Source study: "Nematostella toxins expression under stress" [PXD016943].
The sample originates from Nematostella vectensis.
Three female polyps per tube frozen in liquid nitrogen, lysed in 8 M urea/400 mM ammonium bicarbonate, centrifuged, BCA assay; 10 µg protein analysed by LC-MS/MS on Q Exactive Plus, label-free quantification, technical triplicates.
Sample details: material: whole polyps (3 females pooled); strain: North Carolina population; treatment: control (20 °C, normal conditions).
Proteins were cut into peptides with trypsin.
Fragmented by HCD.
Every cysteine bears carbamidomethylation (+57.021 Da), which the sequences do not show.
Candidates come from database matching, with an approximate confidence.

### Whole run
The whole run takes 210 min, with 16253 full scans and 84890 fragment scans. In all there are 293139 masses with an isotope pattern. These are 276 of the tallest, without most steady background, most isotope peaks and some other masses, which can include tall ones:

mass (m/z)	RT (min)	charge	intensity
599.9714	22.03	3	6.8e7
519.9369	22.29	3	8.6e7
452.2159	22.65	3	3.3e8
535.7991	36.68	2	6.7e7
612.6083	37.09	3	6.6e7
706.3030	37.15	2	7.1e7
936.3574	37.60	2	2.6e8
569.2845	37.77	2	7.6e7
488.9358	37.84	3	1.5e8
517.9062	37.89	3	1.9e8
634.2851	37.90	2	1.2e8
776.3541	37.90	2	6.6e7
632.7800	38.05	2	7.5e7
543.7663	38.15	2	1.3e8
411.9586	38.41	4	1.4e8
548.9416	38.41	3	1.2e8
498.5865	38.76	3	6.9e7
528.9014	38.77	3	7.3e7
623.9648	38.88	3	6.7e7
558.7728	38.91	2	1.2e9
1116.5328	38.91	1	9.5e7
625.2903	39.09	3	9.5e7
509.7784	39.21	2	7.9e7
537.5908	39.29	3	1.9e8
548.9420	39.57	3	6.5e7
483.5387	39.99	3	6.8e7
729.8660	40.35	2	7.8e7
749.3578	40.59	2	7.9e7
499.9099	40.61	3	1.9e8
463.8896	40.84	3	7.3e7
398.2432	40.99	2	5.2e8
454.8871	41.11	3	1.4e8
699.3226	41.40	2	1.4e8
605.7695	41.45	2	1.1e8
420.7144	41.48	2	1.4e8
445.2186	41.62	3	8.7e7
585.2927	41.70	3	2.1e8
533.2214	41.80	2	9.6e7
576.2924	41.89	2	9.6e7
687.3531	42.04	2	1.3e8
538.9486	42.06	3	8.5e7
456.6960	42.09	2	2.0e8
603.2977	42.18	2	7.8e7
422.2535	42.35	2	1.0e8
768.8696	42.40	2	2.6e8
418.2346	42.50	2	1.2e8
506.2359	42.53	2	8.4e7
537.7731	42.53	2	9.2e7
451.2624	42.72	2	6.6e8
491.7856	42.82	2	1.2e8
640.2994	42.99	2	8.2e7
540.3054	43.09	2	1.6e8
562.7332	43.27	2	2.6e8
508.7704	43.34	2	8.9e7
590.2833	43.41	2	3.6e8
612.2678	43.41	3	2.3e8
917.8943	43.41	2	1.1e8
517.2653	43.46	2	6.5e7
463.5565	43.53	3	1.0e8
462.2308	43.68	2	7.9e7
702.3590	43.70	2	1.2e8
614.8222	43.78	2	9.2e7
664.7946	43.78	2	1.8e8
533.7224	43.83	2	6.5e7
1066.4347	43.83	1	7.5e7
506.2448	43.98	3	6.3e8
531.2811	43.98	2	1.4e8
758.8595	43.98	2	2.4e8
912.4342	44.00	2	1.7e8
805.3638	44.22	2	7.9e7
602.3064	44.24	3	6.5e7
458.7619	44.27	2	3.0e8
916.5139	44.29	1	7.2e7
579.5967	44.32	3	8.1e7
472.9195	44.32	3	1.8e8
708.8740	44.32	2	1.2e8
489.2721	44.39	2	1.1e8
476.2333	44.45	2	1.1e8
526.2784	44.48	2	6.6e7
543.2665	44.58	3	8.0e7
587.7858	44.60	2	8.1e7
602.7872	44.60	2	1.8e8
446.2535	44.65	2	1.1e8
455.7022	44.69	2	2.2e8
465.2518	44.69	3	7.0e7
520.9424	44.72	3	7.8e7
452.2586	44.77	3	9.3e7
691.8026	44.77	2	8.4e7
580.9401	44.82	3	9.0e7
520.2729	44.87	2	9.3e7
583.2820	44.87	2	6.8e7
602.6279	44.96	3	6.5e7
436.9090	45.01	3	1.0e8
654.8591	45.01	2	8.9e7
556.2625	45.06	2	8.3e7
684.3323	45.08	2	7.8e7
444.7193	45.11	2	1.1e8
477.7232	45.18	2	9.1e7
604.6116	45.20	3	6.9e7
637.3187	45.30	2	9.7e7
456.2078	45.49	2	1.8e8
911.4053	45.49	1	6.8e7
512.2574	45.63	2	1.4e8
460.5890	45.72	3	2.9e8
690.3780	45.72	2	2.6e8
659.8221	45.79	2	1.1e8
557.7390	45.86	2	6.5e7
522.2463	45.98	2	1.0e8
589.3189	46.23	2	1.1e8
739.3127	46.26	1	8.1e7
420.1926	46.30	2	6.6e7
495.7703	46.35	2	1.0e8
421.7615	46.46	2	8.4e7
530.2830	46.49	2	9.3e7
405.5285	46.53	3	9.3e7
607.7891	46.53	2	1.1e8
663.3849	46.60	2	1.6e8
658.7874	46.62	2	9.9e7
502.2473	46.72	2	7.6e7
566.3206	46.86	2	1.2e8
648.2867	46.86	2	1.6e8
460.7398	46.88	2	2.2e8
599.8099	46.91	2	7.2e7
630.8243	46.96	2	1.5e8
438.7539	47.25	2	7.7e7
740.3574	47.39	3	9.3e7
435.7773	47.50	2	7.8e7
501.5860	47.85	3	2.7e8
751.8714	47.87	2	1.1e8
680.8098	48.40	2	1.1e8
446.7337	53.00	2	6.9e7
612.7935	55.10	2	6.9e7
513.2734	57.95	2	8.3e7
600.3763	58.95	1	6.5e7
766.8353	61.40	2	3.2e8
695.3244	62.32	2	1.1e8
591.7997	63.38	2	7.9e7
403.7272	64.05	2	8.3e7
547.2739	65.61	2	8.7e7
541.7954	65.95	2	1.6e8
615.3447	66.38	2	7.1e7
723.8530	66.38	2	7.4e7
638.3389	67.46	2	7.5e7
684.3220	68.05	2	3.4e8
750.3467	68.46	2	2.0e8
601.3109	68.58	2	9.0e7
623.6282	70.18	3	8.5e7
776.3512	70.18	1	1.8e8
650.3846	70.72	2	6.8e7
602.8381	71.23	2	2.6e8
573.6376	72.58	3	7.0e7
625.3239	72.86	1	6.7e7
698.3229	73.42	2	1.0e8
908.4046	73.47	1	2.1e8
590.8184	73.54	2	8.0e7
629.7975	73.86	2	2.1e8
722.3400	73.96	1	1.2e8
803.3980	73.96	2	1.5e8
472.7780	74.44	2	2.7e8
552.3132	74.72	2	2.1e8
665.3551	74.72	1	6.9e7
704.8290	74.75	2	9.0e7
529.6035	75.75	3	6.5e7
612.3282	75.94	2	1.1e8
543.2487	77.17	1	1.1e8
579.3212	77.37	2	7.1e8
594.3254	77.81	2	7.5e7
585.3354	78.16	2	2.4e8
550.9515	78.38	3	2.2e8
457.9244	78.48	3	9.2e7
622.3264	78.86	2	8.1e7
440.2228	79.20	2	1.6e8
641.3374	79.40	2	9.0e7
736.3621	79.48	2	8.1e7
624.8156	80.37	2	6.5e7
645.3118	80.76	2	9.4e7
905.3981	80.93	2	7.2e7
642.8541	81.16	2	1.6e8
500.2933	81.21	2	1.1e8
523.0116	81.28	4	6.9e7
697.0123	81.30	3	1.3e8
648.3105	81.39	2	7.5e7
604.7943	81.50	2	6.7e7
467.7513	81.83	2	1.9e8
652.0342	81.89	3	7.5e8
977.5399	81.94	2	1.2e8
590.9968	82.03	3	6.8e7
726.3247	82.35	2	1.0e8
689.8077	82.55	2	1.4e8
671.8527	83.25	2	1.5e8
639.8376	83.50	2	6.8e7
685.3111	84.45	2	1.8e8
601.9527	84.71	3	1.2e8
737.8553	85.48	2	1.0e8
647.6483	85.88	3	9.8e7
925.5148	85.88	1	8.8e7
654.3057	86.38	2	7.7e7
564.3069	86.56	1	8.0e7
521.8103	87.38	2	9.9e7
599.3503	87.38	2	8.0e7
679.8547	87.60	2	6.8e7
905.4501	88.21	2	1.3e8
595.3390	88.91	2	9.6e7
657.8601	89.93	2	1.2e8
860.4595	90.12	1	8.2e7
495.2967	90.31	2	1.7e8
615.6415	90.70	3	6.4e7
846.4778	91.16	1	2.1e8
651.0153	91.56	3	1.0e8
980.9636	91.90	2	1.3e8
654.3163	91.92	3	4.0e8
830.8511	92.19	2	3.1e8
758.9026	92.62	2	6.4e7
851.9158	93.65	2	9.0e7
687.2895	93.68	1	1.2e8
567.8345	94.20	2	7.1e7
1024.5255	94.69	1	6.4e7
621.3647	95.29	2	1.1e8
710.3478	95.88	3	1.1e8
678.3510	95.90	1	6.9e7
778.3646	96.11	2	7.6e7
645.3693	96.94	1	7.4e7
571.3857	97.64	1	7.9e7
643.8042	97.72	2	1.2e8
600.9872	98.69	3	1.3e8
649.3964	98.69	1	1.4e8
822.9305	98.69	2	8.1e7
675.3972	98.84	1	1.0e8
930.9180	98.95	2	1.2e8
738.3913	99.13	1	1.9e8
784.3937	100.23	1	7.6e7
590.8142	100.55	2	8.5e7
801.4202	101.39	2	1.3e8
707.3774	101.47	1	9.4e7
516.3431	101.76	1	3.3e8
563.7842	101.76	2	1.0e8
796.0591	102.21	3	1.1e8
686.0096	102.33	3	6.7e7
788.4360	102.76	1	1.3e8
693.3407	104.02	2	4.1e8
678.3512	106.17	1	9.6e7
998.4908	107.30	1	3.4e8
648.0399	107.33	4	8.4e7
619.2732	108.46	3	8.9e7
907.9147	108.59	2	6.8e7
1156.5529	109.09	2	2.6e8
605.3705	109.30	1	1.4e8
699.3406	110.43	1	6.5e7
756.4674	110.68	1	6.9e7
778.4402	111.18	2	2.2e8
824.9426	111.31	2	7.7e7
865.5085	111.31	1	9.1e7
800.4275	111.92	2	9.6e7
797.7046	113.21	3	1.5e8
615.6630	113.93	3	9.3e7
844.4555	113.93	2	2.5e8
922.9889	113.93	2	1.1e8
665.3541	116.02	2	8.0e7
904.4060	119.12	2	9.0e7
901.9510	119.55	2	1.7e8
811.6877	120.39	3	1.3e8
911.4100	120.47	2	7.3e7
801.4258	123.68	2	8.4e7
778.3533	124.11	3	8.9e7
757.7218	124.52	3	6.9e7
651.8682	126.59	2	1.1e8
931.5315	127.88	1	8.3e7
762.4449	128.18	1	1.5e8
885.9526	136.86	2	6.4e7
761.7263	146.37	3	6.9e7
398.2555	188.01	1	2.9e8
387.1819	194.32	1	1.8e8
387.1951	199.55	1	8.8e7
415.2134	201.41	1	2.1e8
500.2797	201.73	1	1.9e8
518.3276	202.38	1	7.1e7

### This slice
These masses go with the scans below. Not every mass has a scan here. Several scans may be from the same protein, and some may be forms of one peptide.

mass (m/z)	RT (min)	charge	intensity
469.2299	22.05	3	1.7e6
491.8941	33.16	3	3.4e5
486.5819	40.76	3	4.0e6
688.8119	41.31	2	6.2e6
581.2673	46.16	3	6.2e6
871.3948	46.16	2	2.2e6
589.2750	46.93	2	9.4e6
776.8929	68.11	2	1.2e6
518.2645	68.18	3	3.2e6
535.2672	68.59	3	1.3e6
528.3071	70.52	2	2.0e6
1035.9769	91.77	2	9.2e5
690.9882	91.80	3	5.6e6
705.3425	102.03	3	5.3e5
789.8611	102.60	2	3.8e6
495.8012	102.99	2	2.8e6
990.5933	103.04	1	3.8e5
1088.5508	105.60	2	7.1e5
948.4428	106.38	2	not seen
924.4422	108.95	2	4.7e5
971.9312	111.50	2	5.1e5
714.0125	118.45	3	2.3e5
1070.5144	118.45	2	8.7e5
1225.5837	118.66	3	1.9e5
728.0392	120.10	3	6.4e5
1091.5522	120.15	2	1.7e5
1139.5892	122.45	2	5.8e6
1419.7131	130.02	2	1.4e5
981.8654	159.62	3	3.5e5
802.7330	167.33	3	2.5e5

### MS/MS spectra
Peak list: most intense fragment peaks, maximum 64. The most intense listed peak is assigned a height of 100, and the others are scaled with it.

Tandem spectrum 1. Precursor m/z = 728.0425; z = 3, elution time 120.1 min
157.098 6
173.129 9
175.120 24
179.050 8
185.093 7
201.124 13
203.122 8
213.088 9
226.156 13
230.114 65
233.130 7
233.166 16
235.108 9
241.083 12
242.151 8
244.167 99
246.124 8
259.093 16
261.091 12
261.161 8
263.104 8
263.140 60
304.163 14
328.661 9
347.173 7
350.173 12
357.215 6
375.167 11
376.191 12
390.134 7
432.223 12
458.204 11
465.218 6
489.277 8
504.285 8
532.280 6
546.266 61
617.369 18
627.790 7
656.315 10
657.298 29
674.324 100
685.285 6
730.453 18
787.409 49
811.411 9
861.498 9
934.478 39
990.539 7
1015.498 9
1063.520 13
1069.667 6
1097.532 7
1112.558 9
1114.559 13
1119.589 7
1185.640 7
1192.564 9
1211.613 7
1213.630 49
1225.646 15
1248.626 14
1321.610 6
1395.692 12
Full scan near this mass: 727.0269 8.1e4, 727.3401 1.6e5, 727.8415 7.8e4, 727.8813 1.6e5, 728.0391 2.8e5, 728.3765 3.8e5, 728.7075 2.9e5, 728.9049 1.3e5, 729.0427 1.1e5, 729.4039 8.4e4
Peak identities:
175.120: y1
304.163: y2
432.223: y3
546.266: y4
674.324: y5
787.409: y6
934.478: y7
1063.520: y8
1192.564: y9
1321.610: y10
357.215: b3
504.285: b4
617.369: b5
730.453: b6
861.498: b7
990.539: b8
1119.589: b9
1248.626: b10
1395.692: b11
656.315: y5-H2O
657.298: y5-NH3
328.661: y5-H2O++
233.166: internal FL-CO
235.108: internal DF-CO
241.083: internal EE-H2O
242.151: internal IQ
259.093: internal EE
261.091: internal ME
261.161: internal FL
263.104: internal DF
376.191: internal DFL
390.134: internal MEE
Rank 1: IKDFLLMEEEFIQNQER
Estimated confidence: 0.99

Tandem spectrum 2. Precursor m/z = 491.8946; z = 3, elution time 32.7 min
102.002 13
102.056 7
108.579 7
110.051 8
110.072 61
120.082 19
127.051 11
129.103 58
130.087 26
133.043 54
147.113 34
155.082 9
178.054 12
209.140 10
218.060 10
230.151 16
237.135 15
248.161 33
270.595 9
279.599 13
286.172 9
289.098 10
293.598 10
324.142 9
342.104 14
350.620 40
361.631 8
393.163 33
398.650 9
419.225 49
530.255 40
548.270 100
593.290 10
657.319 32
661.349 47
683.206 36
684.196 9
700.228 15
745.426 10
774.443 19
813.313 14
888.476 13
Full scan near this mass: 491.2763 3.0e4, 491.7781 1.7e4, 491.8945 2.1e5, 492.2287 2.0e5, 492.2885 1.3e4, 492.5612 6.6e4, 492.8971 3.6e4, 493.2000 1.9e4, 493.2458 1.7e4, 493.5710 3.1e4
Peak identities:
147.113: y1
248.161: y2
419.225: y4
548.270: y5
661.349: y6
774.443: y7
888.476: y8
593.290: y10++
657.319: y12++
218.060: b2
289.098: b3
293.598: b5++
700.228: b6
350.620: b6++
813.313: b7
129.103: y1-H2O
130.087: y1-NH3
230.151: y2-H2O
530.255: y5-H2O
683.206: b6-NH3
342.104: b6-NH3++
398.650: b7-NH3++
133.043: a1
102.056: imm. E
110.072: imm. H
Rank 1: CGACHNLIEGNTK
Estimated confidence: 0.99

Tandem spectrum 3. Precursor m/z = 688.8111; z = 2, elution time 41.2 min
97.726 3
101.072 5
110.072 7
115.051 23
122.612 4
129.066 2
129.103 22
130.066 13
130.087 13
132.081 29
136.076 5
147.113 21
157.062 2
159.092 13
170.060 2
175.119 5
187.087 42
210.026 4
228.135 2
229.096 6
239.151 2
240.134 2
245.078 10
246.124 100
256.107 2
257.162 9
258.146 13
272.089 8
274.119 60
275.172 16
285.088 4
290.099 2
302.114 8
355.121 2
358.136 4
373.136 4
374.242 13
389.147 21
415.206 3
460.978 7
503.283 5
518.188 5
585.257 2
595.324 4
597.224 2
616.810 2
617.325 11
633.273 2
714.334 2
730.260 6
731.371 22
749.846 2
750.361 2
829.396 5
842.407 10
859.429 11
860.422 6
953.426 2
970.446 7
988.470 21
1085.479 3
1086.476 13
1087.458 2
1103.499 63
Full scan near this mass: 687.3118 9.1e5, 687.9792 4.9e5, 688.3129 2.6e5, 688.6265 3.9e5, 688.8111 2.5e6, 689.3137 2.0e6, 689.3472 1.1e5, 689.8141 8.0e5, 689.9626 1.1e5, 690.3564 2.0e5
Peak identities:
147.113: y1
275.172: y2
374.242: y3
503.283: y4
617.325: y5
731.371: y6
859.429: y7
988.470: y8
1103.499: y9
274.119: b2
389.147: b3
518.188: b4
129.103: y1-H2O
130.087: y1-NH3
257.162: y2-H2O
258.146: y2-NH3
842.407: y7-NH3
1085.479: y9-H2O
1086.476: y9-NH3
256.107: b2-H2O
246.124: a2
228.135: internal VQ
245.078: internal DE
302.114: internal WD
358.136: internal NNE
373.136: internal DEQ
101.072: imm. Q
159.092: imm. W
Rank 1: SWDEQNNEVQK
Estimated confidence: 0.99

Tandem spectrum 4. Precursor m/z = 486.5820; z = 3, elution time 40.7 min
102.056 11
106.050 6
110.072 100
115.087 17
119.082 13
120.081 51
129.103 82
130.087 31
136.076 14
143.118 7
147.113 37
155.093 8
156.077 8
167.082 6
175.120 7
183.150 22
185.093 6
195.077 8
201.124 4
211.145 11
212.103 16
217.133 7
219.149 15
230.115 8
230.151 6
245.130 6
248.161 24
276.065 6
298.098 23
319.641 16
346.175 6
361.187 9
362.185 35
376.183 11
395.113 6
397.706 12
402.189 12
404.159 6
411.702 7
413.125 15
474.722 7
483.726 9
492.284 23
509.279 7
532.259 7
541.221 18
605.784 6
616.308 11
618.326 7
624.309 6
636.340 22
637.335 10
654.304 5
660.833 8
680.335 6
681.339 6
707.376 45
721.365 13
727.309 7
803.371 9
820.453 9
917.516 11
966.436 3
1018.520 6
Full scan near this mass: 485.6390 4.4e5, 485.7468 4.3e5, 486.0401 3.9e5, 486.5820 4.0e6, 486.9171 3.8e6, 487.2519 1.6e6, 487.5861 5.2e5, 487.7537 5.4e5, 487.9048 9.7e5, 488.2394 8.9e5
Peak identities:
147.113: y1
248.161: y2
492.284: y4
636.340: y6
707.376: y7
820.453: y8
917.516: y9
660.833: y12++
298.098: b2
413.125: b3
541.221: b4
319.641: b5++
376.183: b6++
411.702: b7++
483.726: b9++
532.259: b10++
605.784: b11++
129.103: y1-H2O
130.087: y1-NH3
230.151: y2-H2O
618.326: y6-H2O
395.113: b3-H2O
474.722: b9-H2O++
167.082: internal SP-H2O
183.150: internal PL-CO
185.093: internal SP
211.145: internal PL
217.133: internal PF-CO
245.130: internal PF
276.065: internal CD
346.175: internal PFT
404.159: internal CDK
110.072: imm. H
120.081: imm. F
Rank 1: HCDKPLAGSPFTK
Estimated confidence: 0.99

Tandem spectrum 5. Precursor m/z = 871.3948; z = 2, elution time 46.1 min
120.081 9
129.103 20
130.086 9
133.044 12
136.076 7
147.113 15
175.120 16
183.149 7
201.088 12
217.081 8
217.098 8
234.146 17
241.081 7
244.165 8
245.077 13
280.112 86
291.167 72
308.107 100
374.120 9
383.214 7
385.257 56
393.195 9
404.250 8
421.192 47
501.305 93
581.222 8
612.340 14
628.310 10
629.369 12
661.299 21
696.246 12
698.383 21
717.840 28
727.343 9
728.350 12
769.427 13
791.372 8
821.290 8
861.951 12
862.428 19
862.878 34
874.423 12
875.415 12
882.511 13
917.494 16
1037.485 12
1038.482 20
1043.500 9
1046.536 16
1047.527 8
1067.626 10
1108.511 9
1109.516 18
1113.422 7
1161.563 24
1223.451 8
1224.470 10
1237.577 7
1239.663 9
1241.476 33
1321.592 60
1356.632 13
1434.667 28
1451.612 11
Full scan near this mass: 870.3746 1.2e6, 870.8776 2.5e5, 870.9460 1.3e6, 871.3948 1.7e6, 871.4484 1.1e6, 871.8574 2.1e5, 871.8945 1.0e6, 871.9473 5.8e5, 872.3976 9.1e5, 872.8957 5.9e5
Peak identities:
147.113: y1
234.146: y2
291.167: y3
404.250: y4
501.305: y5
629.369: y6
917.494: y8
1046.536: y9
1161.563: y10
1321.592: y11
661.299: y11++
1434.667: y12
717.840: y12++
791.372: y13++
308.107: b2
421.192: b3
581.222: b4
696.246: b5
1113.422: b8
1241.476: b9
1451.612: b11
129.103: y1-H2O
130.086: y1-NH3
612.340: y6-NH3
1223.451: b9-H2O
1224.470: b9-NH3
133.044: a1
280.112: a2
393.195: a3
862.878: precursor-NH3++
217.081: internal DE-CO
245.077: internal DE
120.081: imm. F
Rank 1: CFICDECKQPIGSK
Estimated confidence: 0.99

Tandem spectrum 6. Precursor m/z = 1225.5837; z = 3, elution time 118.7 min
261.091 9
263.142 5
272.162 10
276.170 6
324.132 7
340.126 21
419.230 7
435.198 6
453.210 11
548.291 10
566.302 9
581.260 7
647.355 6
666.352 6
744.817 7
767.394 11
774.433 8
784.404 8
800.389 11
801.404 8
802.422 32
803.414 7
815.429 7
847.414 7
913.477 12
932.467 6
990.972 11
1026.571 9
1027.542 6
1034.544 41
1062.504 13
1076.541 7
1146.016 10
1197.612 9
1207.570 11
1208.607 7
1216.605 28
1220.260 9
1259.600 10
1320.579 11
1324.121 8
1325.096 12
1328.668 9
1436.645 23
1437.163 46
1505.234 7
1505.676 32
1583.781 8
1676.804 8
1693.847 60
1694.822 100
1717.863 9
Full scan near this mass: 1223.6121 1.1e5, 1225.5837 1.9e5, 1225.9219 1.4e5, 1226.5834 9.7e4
Peak identities:
666.352: y6
767.394: y7
1034.544: y10
1197.612: y11
1583.781: y15
1436.645: y26++
272.162: b3
419.230: b4
566.302: b5
802.422: b7
1320.579: b23++
548.291: b5-H2O
647.355: b6-H2O
784.404: b7-H2O
774.433: a7
Rank 1: SIAFFVHPDDDVMVECLDGSNKYPAVTGGEYLK at M+1
Estimated confidence: 0.50
Alternative assignments: SIAFFVHPDDDVMVECLDGSN[+0.9840]KYPAVTGGEYLK (confidence 0.40)
The 1 Da shift has two readings: isotope or deamidation.

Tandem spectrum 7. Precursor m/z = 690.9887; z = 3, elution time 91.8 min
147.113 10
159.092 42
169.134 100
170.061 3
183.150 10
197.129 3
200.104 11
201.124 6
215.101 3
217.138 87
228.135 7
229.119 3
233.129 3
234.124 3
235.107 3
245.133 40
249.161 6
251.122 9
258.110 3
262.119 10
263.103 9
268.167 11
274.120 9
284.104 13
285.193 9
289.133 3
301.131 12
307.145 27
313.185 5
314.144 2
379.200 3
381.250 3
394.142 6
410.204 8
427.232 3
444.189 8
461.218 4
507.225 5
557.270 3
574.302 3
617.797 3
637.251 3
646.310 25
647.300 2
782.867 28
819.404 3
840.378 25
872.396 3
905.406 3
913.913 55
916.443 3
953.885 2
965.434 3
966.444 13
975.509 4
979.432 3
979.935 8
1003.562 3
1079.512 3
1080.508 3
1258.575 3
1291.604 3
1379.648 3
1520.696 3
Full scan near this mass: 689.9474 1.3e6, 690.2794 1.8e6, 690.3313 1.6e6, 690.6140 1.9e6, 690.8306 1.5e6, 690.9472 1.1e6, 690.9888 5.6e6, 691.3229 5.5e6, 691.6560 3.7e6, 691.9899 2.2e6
Peak identities:
147.113: y1
307.145: y2
819.404: y8
410.204: y8++
975.509: y9
617.797: y12++
1291.604: y13
646.310: y13++
782.867: y15++
840.378: y16++
913.913: y17++
979.432: y18++
245.133: b2
507.225: b4
289.133: y2-H2O
905.406: y17-NH3++
217.138: a2
201.124: internal SL
235.107: internal FD-CO
263.103: internal FD
274.120: internal WS
394.142: internal MFD
159.092: imm. W
Rank 1: LMFDWSGGSDRPASGSLCK
Estimated confidence: 0.99

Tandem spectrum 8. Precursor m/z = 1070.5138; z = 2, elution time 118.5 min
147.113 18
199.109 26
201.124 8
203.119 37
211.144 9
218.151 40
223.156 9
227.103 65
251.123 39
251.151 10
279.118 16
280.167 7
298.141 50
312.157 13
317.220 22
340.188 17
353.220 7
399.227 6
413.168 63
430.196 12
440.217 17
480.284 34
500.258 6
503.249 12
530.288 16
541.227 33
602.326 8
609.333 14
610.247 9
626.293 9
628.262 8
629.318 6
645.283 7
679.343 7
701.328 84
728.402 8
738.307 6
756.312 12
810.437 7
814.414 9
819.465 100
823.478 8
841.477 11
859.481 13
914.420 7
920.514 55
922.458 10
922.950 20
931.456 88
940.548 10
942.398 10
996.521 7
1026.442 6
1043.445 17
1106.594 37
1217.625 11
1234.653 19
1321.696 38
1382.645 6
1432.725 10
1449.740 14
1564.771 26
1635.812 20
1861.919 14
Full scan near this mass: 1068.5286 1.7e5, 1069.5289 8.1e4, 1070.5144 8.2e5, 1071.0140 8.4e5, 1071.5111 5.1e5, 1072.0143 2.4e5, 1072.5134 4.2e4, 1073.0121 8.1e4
Peak identities:
147.113: y1
218.151: y2
317.220: y3
480.284: y4
609.333: y5
819.465: y7
920.514: y8
1106.594: y9
1234.653: y10
1321.696: y11
1449.740: y12
1564.771: y13
1635.812: y14
1861.919: y16
931.456: y16++
279.118: b2
201.124: y2-NH3
1217.625: y10-NH3
1432.725: y12-NH3
922.458: y16-H2O++
922.950: y16-NH3++
251.123: a2
199.109: internal TP
211.144: internal PL
227.103: internal PE
298.141: internal PEA
340.188: internal PLE
413.168: internal PEAD
503.249: internal PLEY
541.227: internal PEADQ
602.326: internal PLEYV
628.262: internal PEADQS
Rank 1: FMPEADQSQWTPLEYVAK
Estimated confidence: 0.99

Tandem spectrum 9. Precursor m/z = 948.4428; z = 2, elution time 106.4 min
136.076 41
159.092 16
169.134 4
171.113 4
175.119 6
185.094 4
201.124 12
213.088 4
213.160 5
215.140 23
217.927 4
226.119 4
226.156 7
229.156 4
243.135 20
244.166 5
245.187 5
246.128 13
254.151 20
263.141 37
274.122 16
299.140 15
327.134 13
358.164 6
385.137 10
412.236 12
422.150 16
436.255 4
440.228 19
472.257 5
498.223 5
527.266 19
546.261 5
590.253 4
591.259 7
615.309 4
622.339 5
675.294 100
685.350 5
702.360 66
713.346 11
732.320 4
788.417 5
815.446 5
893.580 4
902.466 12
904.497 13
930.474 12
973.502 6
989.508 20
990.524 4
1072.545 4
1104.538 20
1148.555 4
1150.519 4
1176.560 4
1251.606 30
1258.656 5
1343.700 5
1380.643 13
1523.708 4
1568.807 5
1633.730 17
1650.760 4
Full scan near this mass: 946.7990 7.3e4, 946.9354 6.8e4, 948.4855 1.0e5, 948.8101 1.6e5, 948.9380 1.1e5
Peak identities:
263.141: y2
702.360: y6
815.446: y7
902.466: y8
989.508: y9
1104.538: y10
1251.606: y11
1380.643: y12
243.135: b2
358.164: b3
1633.730: b15
498.223: b5-H2O
215.140: a2
440.228: internal PRGE
Rank 1: LEDGTEFDSSIPRGEPF
Estimated confidence: 0.99

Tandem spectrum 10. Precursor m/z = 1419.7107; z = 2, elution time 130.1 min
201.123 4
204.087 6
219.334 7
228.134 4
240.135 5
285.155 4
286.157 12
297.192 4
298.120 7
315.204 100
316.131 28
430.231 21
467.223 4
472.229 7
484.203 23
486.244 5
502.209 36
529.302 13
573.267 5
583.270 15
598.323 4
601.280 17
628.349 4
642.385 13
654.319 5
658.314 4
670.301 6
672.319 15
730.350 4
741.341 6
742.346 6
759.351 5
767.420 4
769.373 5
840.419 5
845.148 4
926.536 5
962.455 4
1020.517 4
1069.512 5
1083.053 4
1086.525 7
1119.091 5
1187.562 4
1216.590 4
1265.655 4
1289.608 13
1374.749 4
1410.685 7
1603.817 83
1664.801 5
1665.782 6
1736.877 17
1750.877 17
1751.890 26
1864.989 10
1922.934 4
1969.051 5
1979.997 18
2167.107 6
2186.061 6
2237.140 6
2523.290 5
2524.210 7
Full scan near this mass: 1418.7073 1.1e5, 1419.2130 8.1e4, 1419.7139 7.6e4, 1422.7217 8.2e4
Peak identities:
315.204: y3
430.231: y4
529.302: y5
642.385: y6
926.536: y9
1603.817: y15
1750.877: y16
1083.053: y20++
316.131: b2
502.209: b3
601.280: b4
672.319: b5
759.351: b6
1086.525: b9
201.123: y2-NH3
297.192: y3-H2O
298.120: b2-H2O
484.203: b3-H2O
583.270: b4-H2O
741.341: b6-H2O
285.155: internal ANV
286.157: internal WV
742.346: b6-H2O 13C
1751.890: y16 13C
Rank 1: EWWVASVDLFPNEEAHANVIVDPAK at M+2
Estimated confidence: 0.99

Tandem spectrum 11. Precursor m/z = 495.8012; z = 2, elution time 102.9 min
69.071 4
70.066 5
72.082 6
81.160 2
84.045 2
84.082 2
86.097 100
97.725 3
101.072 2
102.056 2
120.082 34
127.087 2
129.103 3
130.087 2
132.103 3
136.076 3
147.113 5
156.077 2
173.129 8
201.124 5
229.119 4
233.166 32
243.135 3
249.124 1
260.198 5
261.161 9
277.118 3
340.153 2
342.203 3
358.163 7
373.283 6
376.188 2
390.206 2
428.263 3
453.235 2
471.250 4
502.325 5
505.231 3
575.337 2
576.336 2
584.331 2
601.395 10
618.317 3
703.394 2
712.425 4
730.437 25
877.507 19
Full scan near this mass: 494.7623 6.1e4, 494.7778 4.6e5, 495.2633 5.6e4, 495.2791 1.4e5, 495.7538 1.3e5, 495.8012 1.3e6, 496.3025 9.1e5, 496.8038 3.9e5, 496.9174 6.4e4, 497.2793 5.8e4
Peak identities:
147.113: y1
260.198: y2
373.283: y3
502.325: y4
601.395: y5
730.437: y6
877.507: y7
261.161: b2
390.206: b3
618.317: b5
129.103: y1-H2O
130.087: y1-NH3
712.425: y6-H2O
233.166: a2
201.124: internal EV-CO
229.119: internal EV
243.135: internal EL
249.124: internal FE-CO
277.118: internal FE
340.153: internal EVE-H2O
342.203: internal VEL
358.163: internal EVE
376.188: internal FEV
471.250: internal EVEL
505.231: internal FEVE
72.082: imm. V
84.045: imm. E-H2O
84.082: imm. K-NH3
86.097: imm. L/I
102.056: imm. E
120.082: imm. F
Rank 1: IFEVELLK
Estimated confidence: 0.99

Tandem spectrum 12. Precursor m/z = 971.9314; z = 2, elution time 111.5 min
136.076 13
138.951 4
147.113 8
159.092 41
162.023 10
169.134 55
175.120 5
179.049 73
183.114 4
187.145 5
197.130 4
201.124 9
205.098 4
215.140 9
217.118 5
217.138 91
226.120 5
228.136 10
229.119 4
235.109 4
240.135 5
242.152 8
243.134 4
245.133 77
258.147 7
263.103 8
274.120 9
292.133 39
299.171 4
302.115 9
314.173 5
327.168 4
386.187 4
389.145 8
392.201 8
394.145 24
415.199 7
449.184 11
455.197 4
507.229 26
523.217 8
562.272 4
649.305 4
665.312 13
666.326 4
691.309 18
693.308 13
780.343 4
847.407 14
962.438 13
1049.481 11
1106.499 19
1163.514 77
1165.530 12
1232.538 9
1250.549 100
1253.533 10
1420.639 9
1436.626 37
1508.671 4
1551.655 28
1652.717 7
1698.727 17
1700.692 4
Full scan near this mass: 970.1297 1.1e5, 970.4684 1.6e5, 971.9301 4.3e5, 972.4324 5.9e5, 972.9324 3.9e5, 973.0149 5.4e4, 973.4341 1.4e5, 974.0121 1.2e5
Compared with scan 7, this peptide measures about 128.10 Da lighter. Shared peaks include scan 7's b2 and b4. Moved by the same mass: that scan's y2 to 179.049 (y1 here), y8 to 691.309 (y7 here), y9 to 847.407 (y8 here), y13 to 1163.514 (y12 here).
Peak identities:
179.049: y1
292.133: y2
523.217: y5
691.309: y7
847.407: y8
962.438: y9
1049.481: y10
1106.499: y11
1163.514: y12
1250.549: y13
1436.626: y14
1551.655: y15
1698.727: y16
245.133: b2
392.201: b3
507.229: b4
693.308: b5
780.343: b6
1420.639: b13
1232.538: y13-H2O
217.138: a2
665.312: a5
183.114: internal SL-H2O
201.124: internal SL
235.109: internal FD-CO
240.135: internal GSL-H2O
258.147: internal GSL
263.103: internal FD
274.120: internal WS
302.115: internal DW
389.145: internal DWS
394.145: internal MFD
449.184: internal FDW
159.092: imm. W
Rank 1: LMFDWSGGSDRPASGSLC
Estimated confidence: 0.99

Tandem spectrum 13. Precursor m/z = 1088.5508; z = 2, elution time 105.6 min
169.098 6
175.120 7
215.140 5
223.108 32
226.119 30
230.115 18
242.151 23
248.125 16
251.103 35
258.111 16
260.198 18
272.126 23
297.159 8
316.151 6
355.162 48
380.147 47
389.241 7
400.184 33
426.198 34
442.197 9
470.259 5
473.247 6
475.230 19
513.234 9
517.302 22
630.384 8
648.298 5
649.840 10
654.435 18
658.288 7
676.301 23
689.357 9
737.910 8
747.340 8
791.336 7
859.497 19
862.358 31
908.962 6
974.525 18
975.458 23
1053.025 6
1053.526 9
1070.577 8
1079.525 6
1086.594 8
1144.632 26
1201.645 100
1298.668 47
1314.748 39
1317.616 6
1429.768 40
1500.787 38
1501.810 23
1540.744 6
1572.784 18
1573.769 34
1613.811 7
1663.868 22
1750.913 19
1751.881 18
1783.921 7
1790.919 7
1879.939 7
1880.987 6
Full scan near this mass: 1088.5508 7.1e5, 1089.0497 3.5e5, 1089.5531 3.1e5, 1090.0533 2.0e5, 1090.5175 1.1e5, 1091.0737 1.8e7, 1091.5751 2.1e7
Peak identities:
260.198: y2
389.241: y3
517.302: y4
630.384: y5
859.497: y7
974.525: y8
1144.632: y10
1201.645: y11
1314.748: y12
1429.768: y13
1500.787: y14
1663.868: y15
1750.913: y16
1879.939: y17
1053.025: y19++
169.098: b2
297.159: b3
426.198: b4
513.234: b5
676.301: b6
747.340: b7
862.358: b8
975.458: b9
1317.616: b13
1070.577: y9-NH3
658.288: b6-H2O
1079.525: precursor-H2O++
223.108: internal SY-CO
226.119: internal PQ
230.115: internal TQ
242.151: internal QI
251.103: internal SY
258.111: internal QE
355.162: internal PQE
380.147: internal ESY
442.197: internal PQES
1053.526: y19++ 13C
Rank 1: APQESYADIGGLDTQIQEIK
Estimated confidence: 0.99

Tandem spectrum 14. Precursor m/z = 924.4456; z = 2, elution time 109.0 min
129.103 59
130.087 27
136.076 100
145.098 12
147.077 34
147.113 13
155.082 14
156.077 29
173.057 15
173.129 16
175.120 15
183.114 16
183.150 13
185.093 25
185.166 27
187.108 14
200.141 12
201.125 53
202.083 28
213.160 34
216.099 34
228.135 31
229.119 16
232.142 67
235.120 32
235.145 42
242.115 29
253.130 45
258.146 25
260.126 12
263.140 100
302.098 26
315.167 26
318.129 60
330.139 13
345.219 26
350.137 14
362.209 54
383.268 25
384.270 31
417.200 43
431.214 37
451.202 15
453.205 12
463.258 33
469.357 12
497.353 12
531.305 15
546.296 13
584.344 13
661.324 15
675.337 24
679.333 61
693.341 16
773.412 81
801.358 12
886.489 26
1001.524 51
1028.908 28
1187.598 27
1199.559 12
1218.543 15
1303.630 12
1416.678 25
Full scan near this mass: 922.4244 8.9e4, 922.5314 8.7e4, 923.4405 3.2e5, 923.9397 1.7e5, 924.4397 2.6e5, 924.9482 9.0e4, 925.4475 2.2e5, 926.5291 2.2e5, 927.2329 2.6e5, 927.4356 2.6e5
Peak identities:
175.120: y1
232.142: y2
531.305: y4
773.412: y7
886.489: y8
1001.524: y9
1187.598: y10
1416.678: y12
155.082: b2-H2O
145.098: a2
Rank 1: TATGTDNWDLGGQWIGR
Estimated confidence: 0.99

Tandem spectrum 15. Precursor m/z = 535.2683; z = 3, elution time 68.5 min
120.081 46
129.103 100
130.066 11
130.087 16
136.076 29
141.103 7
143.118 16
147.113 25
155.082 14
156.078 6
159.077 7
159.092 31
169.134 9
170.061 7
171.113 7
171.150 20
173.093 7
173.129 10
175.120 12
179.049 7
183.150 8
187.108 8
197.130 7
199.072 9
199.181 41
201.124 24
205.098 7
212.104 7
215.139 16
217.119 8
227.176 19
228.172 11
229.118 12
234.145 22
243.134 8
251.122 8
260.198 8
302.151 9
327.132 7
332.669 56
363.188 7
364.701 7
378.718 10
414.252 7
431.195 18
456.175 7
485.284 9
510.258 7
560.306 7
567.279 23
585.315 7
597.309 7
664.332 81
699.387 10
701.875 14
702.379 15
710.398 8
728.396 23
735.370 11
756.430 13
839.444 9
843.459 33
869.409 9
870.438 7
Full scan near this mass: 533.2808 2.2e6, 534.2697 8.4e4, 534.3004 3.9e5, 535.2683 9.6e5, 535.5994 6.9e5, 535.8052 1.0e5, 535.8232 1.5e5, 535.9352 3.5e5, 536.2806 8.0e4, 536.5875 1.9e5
Peak identities:
147.113: y1
234.145: y2
363.188: y3
510.258: y4
567.279: y5
664.332: y6
332.669: y6++
735.370: y7
228.172: b2
414.252: b3
129.103: y1-H2O
130.087: y1-NH3
217.119: y2-NH3
173.093: y3-H2O++
302.151: internal PGF
327.132: internal PND
431.195: internal PGFE
456.175: internal PNDE
120.081: imm. F
159.092: imm. W
Rank 1: VKWPNDEAPGFESK
Estimated confidence: 0.99

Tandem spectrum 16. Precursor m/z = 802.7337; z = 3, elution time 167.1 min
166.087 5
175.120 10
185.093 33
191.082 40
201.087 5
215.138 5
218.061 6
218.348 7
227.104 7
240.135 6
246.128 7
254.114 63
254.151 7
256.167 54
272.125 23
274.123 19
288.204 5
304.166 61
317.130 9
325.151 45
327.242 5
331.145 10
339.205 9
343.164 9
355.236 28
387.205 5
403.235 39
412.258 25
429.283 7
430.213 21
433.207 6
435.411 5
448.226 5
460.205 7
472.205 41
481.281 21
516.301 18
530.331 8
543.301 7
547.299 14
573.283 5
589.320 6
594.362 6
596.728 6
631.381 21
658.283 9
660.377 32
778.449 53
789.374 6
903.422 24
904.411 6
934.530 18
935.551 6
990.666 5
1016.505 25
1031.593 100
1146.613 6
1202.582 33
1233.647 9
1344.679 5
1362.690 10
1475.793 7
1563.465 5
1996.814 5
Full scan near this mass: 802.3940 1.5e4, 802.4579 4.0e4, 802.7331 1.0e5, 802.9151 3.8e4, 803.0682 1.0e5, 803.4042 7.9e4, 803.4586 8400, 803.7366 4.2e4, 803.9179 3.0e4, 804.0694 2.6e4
Peak identities:
175.120: y1
288.204: y2
530.331: y4
631.381: y5
778.449: y6
934.530: y8
1031.593: y9
516.301: y9++
1146.613: y10
1233.647: y11
1362.690: y12
1475.793: y13
185.093: b2
272.125: b3
343.164: b4
472.205: b5
658.283: b6
1344.679: y12-H2O
254.114: b3-H2O
325.151: b4-H2O
201.087: internal AE
246.128: internal CL-CO
254.151: internal PGV
274.123: internal CL
304.166: internal GVF
387.205: internal CLI
460.205: internal WCL
573.283: internal WCLI
Rank 1: [+42.0106]-AASAEWCLIESDPGVFTELIR
Estimated confidence: 0.99

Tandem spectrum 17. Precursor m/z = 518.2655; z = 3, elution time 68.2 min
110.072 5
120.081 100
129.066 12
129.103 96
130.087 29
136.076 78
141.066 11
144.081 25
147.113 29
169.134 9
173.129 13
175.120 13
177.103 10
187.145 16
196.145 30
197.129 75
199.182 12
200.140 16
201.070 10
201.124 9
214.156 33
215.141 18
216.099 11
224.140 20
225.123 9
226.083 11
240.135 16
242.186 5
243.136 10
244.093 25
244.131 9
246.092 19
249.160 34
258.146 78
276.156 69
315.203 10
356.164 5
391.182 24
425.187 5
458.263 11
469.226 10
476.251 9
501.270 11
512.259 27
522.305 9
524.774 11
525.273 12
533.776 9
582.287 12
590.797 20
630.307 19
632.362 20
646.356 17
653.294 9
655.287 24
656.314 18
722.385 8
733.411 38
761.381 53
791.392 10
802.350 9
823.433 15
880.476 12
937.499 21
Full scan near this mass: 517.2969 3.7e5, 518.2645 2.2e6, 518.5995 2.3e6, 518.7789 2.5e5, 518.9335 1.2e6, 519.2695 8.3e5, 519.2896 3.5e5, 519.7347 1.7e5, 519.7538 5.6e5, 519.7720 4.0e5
Peak identities:
147.113: y1
276.156: y2
391.182: y3
632.362: y5
733.411: y6
880.476: y7
937.499: y8
533.776: y9++
590.797: y10++
656.314: y11++
129.103: y1-H2O
130.087: y1-NH3
258.146: y2-H2O
501.270: y4-H2O
524.774: y9-H2O++
582.287: y10-NH3++
224.140: b2-H2O
225.123: b2-NH3
356.164: b3-NH3
469.226: b4-H2O
655.287: b6-H2O
802.350: b7-H2O
630.307: b11-H2O++
214.156: a2
512.259: precursor-H2O+++
187.145: internal TL-CO
197.129: internal TL-H2O
215.141: internal TL
216.099: internal NE-CO
226.083: internal NE-H2O
242.186: internal LK
244.093: internal NE
244.131: internal KD
246.092: internal MN
458.263: internal TLKD
120.081: imm. F
525.273: y9-H2O++ 13C
Rank 1: QLMNEGFTLKDEK
Estimated confidence: 0.99

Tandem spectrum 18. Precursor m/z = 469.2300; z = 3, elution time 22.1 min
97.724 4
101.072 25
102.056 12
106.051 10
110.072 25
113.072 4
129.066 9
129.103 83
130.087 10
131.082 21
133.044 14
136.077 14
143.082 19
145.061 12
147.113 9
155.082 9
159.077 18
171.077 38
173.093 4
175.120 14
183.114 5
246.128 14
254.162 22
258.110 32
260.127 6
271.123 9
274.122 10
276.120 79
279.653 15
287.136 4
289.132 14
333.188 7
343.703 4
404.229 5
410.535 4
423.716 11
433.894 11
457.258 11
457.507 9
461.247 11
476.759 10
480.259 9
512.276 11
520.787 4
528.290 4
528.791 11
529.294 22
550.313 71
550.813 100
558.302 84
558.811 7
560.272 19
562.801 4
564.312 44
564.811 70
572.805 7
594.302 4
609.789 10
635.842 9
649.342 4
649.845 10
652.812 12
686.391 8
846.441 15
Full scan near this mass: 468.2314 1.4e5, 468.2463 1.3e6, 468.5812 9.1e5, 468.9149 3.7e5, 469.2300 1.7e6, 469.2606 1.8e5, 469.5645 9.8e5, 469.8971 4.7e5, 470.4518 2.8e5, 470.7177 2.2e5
Peak identities:
175.120: y1
333.188: y3
404.229: y4
461.247: y5
558.302: y6
279.653: y6++
686.391: y7
343.703: y7++
846.441: y8
423.716: y8++
480.259: y9++
560.272: y10++
652.812: y12++
159.077: b2
287.136: b3
131.082: a2
101.072: imm. Q
133.044: imm. C(cam)
Rank 1: TGQCLCKPGATGR
Estimated confidence: 0.99

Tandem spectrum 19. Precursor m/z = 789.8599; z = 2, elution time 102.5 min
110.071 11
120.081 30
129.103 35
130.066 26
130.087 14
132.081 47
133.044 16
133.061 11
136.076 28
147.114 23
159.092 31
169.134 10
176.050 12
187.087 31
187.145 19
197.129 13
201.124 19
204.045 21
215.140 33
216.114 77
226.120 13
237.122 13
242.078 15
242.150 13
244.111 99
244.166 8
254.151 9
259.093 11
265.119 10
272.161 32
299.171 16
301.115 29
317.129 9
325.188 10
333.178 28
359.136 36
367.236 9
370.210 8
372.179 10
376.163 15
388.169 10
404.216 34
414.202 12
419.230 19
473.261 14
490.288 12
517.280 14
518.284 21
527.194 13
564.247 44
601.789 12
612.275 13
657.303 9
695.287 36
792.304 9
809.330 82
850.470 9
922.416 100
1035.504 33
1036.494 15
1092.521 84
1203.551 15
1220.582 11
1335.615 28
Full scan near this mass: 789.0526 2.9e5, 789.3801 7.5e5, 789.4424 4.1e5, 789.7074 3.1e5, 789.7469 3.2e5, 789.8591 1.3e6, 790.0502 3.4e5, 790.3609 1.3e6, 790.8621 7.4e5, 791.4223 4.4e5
Peak identities:
147.114: y1
333.178: y3
404.216: y4
564.247: y5
695.287: y6
809.330: y7
922.416: y8
1035.504: y9
1092.521: y10
1220.582: y11
1335.615: y12
244.111: b2
359.136: b3
657.303: b6
129.103: y1-H2O
130.087: y1-NH3
792.304: y7-NH3
1203.551: y11-NH3
601.789: y11-H2O++
527.194: b5-NH3
216.114: a2
299.171: internal QGL
301.115: internal DQG
414.202: internal DQGL
133.044: imm. C(cam)
159.092: imm. W
Rank 1: GWDQGLLNMCAGEK
Estimated confidence: 0.99

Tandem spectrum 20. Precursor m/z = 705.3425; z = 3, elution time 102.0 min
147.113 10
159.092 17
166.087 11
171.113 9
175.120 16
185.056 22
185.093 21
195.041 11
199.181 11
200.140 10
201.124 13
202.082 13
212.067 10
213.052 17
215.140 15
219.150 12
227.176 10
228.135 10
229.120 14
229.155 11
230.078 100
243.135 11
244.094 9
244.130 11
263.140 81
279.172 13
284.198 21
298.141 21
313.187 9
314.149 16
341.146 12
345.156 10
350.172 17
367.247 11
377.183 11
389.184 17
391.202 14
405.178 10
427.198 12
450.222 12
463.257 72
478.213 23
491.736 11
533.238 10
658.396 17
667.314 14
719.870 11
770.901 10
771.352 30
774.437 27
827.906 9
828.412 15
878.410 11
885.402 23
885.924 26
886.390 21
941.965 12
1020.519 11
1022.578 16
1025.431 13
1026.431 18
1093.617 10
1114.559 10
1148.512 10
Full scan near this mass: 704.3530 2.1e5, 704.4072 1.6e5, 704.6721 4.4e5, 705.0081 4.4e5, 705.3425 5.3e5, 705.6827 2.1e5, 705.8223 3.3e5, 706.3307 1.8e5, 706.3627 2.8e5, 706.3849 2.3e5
Peak identities:
175.120: y1
658.396: y6
1022.578: y9
1093.617: y10
719.870: y13++
827.906: y15++
941.965: y17++
230.078: b2
212.067: b2-H2O
213.052: b2-NH3
202.082: a2
828.412: y15++ 13C
Rank 1: DNIDDTSEEAHNLGAEILR at M+2
Estimated confidence: 0.90

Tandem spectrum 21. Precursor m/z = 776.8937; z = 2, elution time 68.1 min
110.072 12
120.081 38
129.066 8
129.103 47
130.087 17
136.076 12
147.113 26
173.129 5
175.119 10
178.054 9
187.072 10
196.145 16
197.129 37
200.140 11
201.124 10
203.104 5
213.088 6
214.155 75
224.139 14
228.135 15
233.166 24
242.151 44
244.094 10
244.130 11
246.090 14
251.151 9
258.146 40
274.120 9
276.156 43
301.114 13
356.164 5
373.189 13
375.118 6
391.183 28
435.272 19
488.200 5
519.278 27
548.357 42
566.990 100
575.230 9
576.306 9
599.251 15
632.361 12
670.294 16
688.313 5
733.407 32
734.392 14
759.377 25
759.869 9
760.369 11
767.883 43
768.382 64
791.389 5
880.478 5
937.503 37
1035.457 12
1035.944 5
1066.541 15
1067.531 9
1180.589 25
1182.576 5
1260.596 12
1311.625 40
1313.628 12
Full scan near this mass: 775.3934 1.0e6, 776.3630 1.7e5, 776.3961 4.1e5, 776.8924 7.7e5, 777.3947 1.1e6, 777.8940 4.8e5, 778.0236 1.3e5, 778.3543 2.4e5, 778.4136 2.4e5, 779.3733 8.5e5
Same neutral mass as scan 17, at another charge and at about the same time. The peaks in common include that scan's y1, y2, y3, y5, y6, y7 and y8.
Peak identities:
147.113: y1
276.156: y2
391.183: y3
519.278: y4
632.361: y5
733.407: y6
880.478: y7
937.503: y8
1066.541: y9
1180.589: y10
1311.625: y11
242.151: b2
373.189: b3
129.103: y1-H2O
130.087: y1-NH3
258.146: y2-H2O
224.139: b2-H2O
356.164: b3-NH3
599.251: b5-NH3
1260.596: b11-NH3
214.155: a2
767.883: precursor-H2O++
768.382: precursor-NH3++
187.072: internal EG
244.094: internal NE
244.130: internal KD
246.090: internal MN
301.114: internal NEG
120.081: imm. F
Rank 1: QLMNEGFTLKDEK
Estimated confidence: 0.99

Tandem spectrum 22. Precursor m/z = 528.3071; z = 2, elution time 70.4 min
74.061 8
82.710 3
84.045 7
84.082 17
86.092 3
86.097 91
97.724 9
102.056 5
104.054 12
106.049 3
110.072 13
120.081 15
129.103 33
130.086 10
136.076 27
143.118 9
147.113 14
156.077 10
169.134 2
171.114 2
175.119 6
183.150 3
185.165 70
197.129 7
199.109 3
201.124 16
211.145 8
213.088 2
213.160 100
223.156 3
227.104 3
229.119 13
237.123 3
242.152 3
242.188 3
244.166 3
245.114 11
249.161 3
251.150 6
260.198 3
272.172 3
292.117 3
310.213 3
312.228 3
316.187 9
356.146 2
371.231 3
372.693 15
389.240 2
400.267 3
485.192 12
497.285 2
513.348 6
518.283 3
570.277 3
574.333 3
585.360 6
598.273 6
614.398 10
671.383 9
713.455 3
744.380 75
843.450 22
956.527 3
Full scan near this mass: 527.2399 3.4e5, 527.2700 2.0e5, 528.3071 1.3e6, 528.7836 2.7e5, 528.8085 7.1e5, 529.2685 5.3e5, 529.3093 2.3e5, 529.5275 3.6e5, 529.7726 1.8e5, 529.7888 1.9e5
Peak identities:
147.113: y1
260.198: y2
389.240: y3
518.283: y4
744.380: y6
372.693: y6++
843.450: y7
956.527: y8
213.160: b2
312.228: b3
129.103: y1-H2O
130.086: y1-NH3
242.188: y2-H2O
371.231: y3-H2O
185.165: a2
169.134: internal VP-CO
197.129: internal VP
199.109: internal PE-CO
227.104: internal PE
310.213: internal LVP
356.146: internal PEE
485.192: internal PEEE
598.273: internal PEEEL
84.045: imm. E-H2O
84.082: imm. K-NH3
86.097: imm. L/I
102.056: imm. E
Rank 1: VLVPEEELK
Estimated confidence: 0.99

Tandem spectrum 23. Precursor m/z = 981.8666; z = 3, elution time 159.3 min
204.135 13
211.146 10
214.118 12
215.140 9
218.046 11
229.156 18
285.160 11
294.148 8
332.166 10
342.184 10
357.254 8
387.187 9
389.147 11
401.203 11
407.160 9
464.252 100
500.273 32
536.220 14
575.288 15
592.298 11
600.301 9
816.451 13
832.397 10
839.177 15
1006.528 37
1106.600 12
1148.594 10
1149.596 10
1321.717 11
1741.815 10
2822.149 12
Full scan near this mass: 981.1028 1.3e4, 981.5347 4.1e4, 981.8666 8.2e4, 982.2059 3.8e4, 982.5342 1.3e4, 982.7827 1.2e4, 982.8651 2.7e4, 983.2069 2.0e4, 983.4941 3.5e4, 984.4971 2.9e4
Peak identities: none
Rank 1: unassigned

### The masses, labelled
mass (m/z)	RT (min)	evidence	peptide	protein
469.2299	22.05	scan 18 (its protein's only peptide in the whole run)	TGQCLCKPGATGR	Laminin EGF-like domain-containing protein (A7SAG8) (rests on one peptide)
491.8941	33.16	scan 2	CGACHNLIEGNTK	Uncharacterized protein (A7RFX6)
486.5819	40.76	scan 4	HCDKPLAGSPFTK	Uncharacterized protein (A7RFX6)
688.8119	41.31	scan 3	SWDEQNNEVQK	Dihydropteridine reductase (A7S0R5)
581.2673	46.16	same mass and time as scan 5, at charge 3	CFICDECKQPIGSK	Uncharacterized protein (A7RFX6)
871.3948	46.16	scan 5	CFICDECKQPIGSK	Uncharacterized protein (A7RFX6)
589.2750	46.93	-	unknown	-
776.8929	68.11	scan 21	QLMNEGFTLKDEK	Uncharacterized protein (A7RFX6)
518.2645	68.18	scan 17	QLMNEGFTLKDEK	Uncharacterized protein (A7RFX6)
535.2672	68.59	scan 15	VKWPNDEAPGFESK	Non-haem dioxygenase N-terminal domain-containing protein (A7S6H3)
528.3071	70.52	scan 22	VLVPEEELK	Non-haem dioxygenase N-terminal domain-containing protein (A7S6H3)
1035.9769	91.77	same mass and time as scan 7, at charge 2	LMFDWSGGSDRPASGSLCK	Dihydropteridine reductase (A7S0R5)
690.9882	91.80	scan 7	LMFDWSGGSDRPASGSLCK	Dihydropteridine reductase (A7S0R5)
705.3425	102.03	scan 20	DNIDDTSEEAHNLGAEILR at M+2	Non-haem dioxygenase N-terminal domain-containing protein (A7S6H3)
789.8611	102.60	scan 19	GWDQGLLNMCAGEK	peptidylprolyl isomerase (A7S7R3)
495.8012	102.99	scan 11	IFEVELLK	peptidylprolyl isomerase (A7S7R3)
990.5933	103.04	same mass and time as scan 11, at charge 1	IFEVELLK	peptidylprolyl isomerase (A7S7R3)
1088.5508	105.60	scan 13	APQESYADIGGLDTQIQEIK	26S proteasome regulatory subunit 4 (A7T284)
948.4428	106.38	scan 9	LEDGTEFDSSIPRGEPF	peptidylprolyl isomerase (A7S7R3)
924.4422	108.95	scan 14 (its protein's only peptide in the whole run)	TATGTDNWDLGGQWIGR	Amine oxidase (A7RGH3) (rests on one peptide)
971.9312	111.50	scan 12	LMFDWSGGSDRPASGSLC	Dihydropteridine reductase (A7S0R5)
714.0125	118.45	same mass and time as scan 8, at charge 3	FMPEADQSQWTPLEYVAK	Dihydropteridine reductase (A7S0R5)
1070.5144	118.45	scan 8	FMPEADQSQWTPLEYVAK	Dihydropteridine reductase (A7S0R5)
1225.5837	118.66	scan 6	SIAFFVHPDDDVMVECLDGSNKYPAVTGGEYLK at M+1 (uncertain)	Non-haem dioxygenase N-terminal domain-containing protein (A7S6H3)
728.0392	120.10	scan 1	IKDFLLMEEEFIQNQER	26S proteasome regulatory subunit 4 (A7T284)
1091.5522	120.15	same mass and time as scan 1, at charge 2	IKDFLLMEEEFIQNQER	26S proteasome regulatory subunit 4 (A7T284)
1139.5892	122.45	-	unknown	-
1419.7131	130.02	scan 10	EWWVASVDLFPNEEAHANVIVDPAK at M+2	Dihydropteridine reductase (A7S0R5)
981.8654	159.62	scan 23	unknown	-
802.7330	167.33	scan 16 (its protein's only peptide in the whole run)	[+42.0106]-AASAEWCLIESDPGVFTELIR	ubiquitinyl hydrolase 1 (A7SNS9) (rests on one peptide)

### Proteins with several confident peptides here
- Scans 1 and 13: 2 peptides of 26S proteasome regulatory subunit 4 (NEMVEDRAFT_v1g176351, A7T284). These scans cover residues 69-85 and 180-199 of its 295 residues.
- Scans 2, 4, 5, 17 and 21: 4 peptides of Uncharacterized protein (NEMVEDRAFT_v1g177334, A7RFX6). These scans cover residues 352-364, 404-417, 468-480 and 499-511 of its 554 residues.
- Scans 3, 7, 8, 10 and 12: 5 peptides of Dihydropteridine reductase (NEMVEDRAFT_v1g242045, A7S0R5). These scans cover residues 31-66 and 190-226 of its 244 residues.
- Scans 6, 15, 20 and 22: 4 peptides of Non-haem dioxygenase N-terminal domain-containing protein (NEMVEDRAFT_v1g243205, A7S6H3). These scans cover residues 22-40, 83-96, 189-197 and 204-236 of its 245 residues.
- Scans 9, 11 and 19: 3 peptides of peptidylprolyl isomerase (NEMVEDRAFT_v1g28706, A7S7R3). These scans cover residues 49-65, 77-90 and 117-124 of its 131 residues.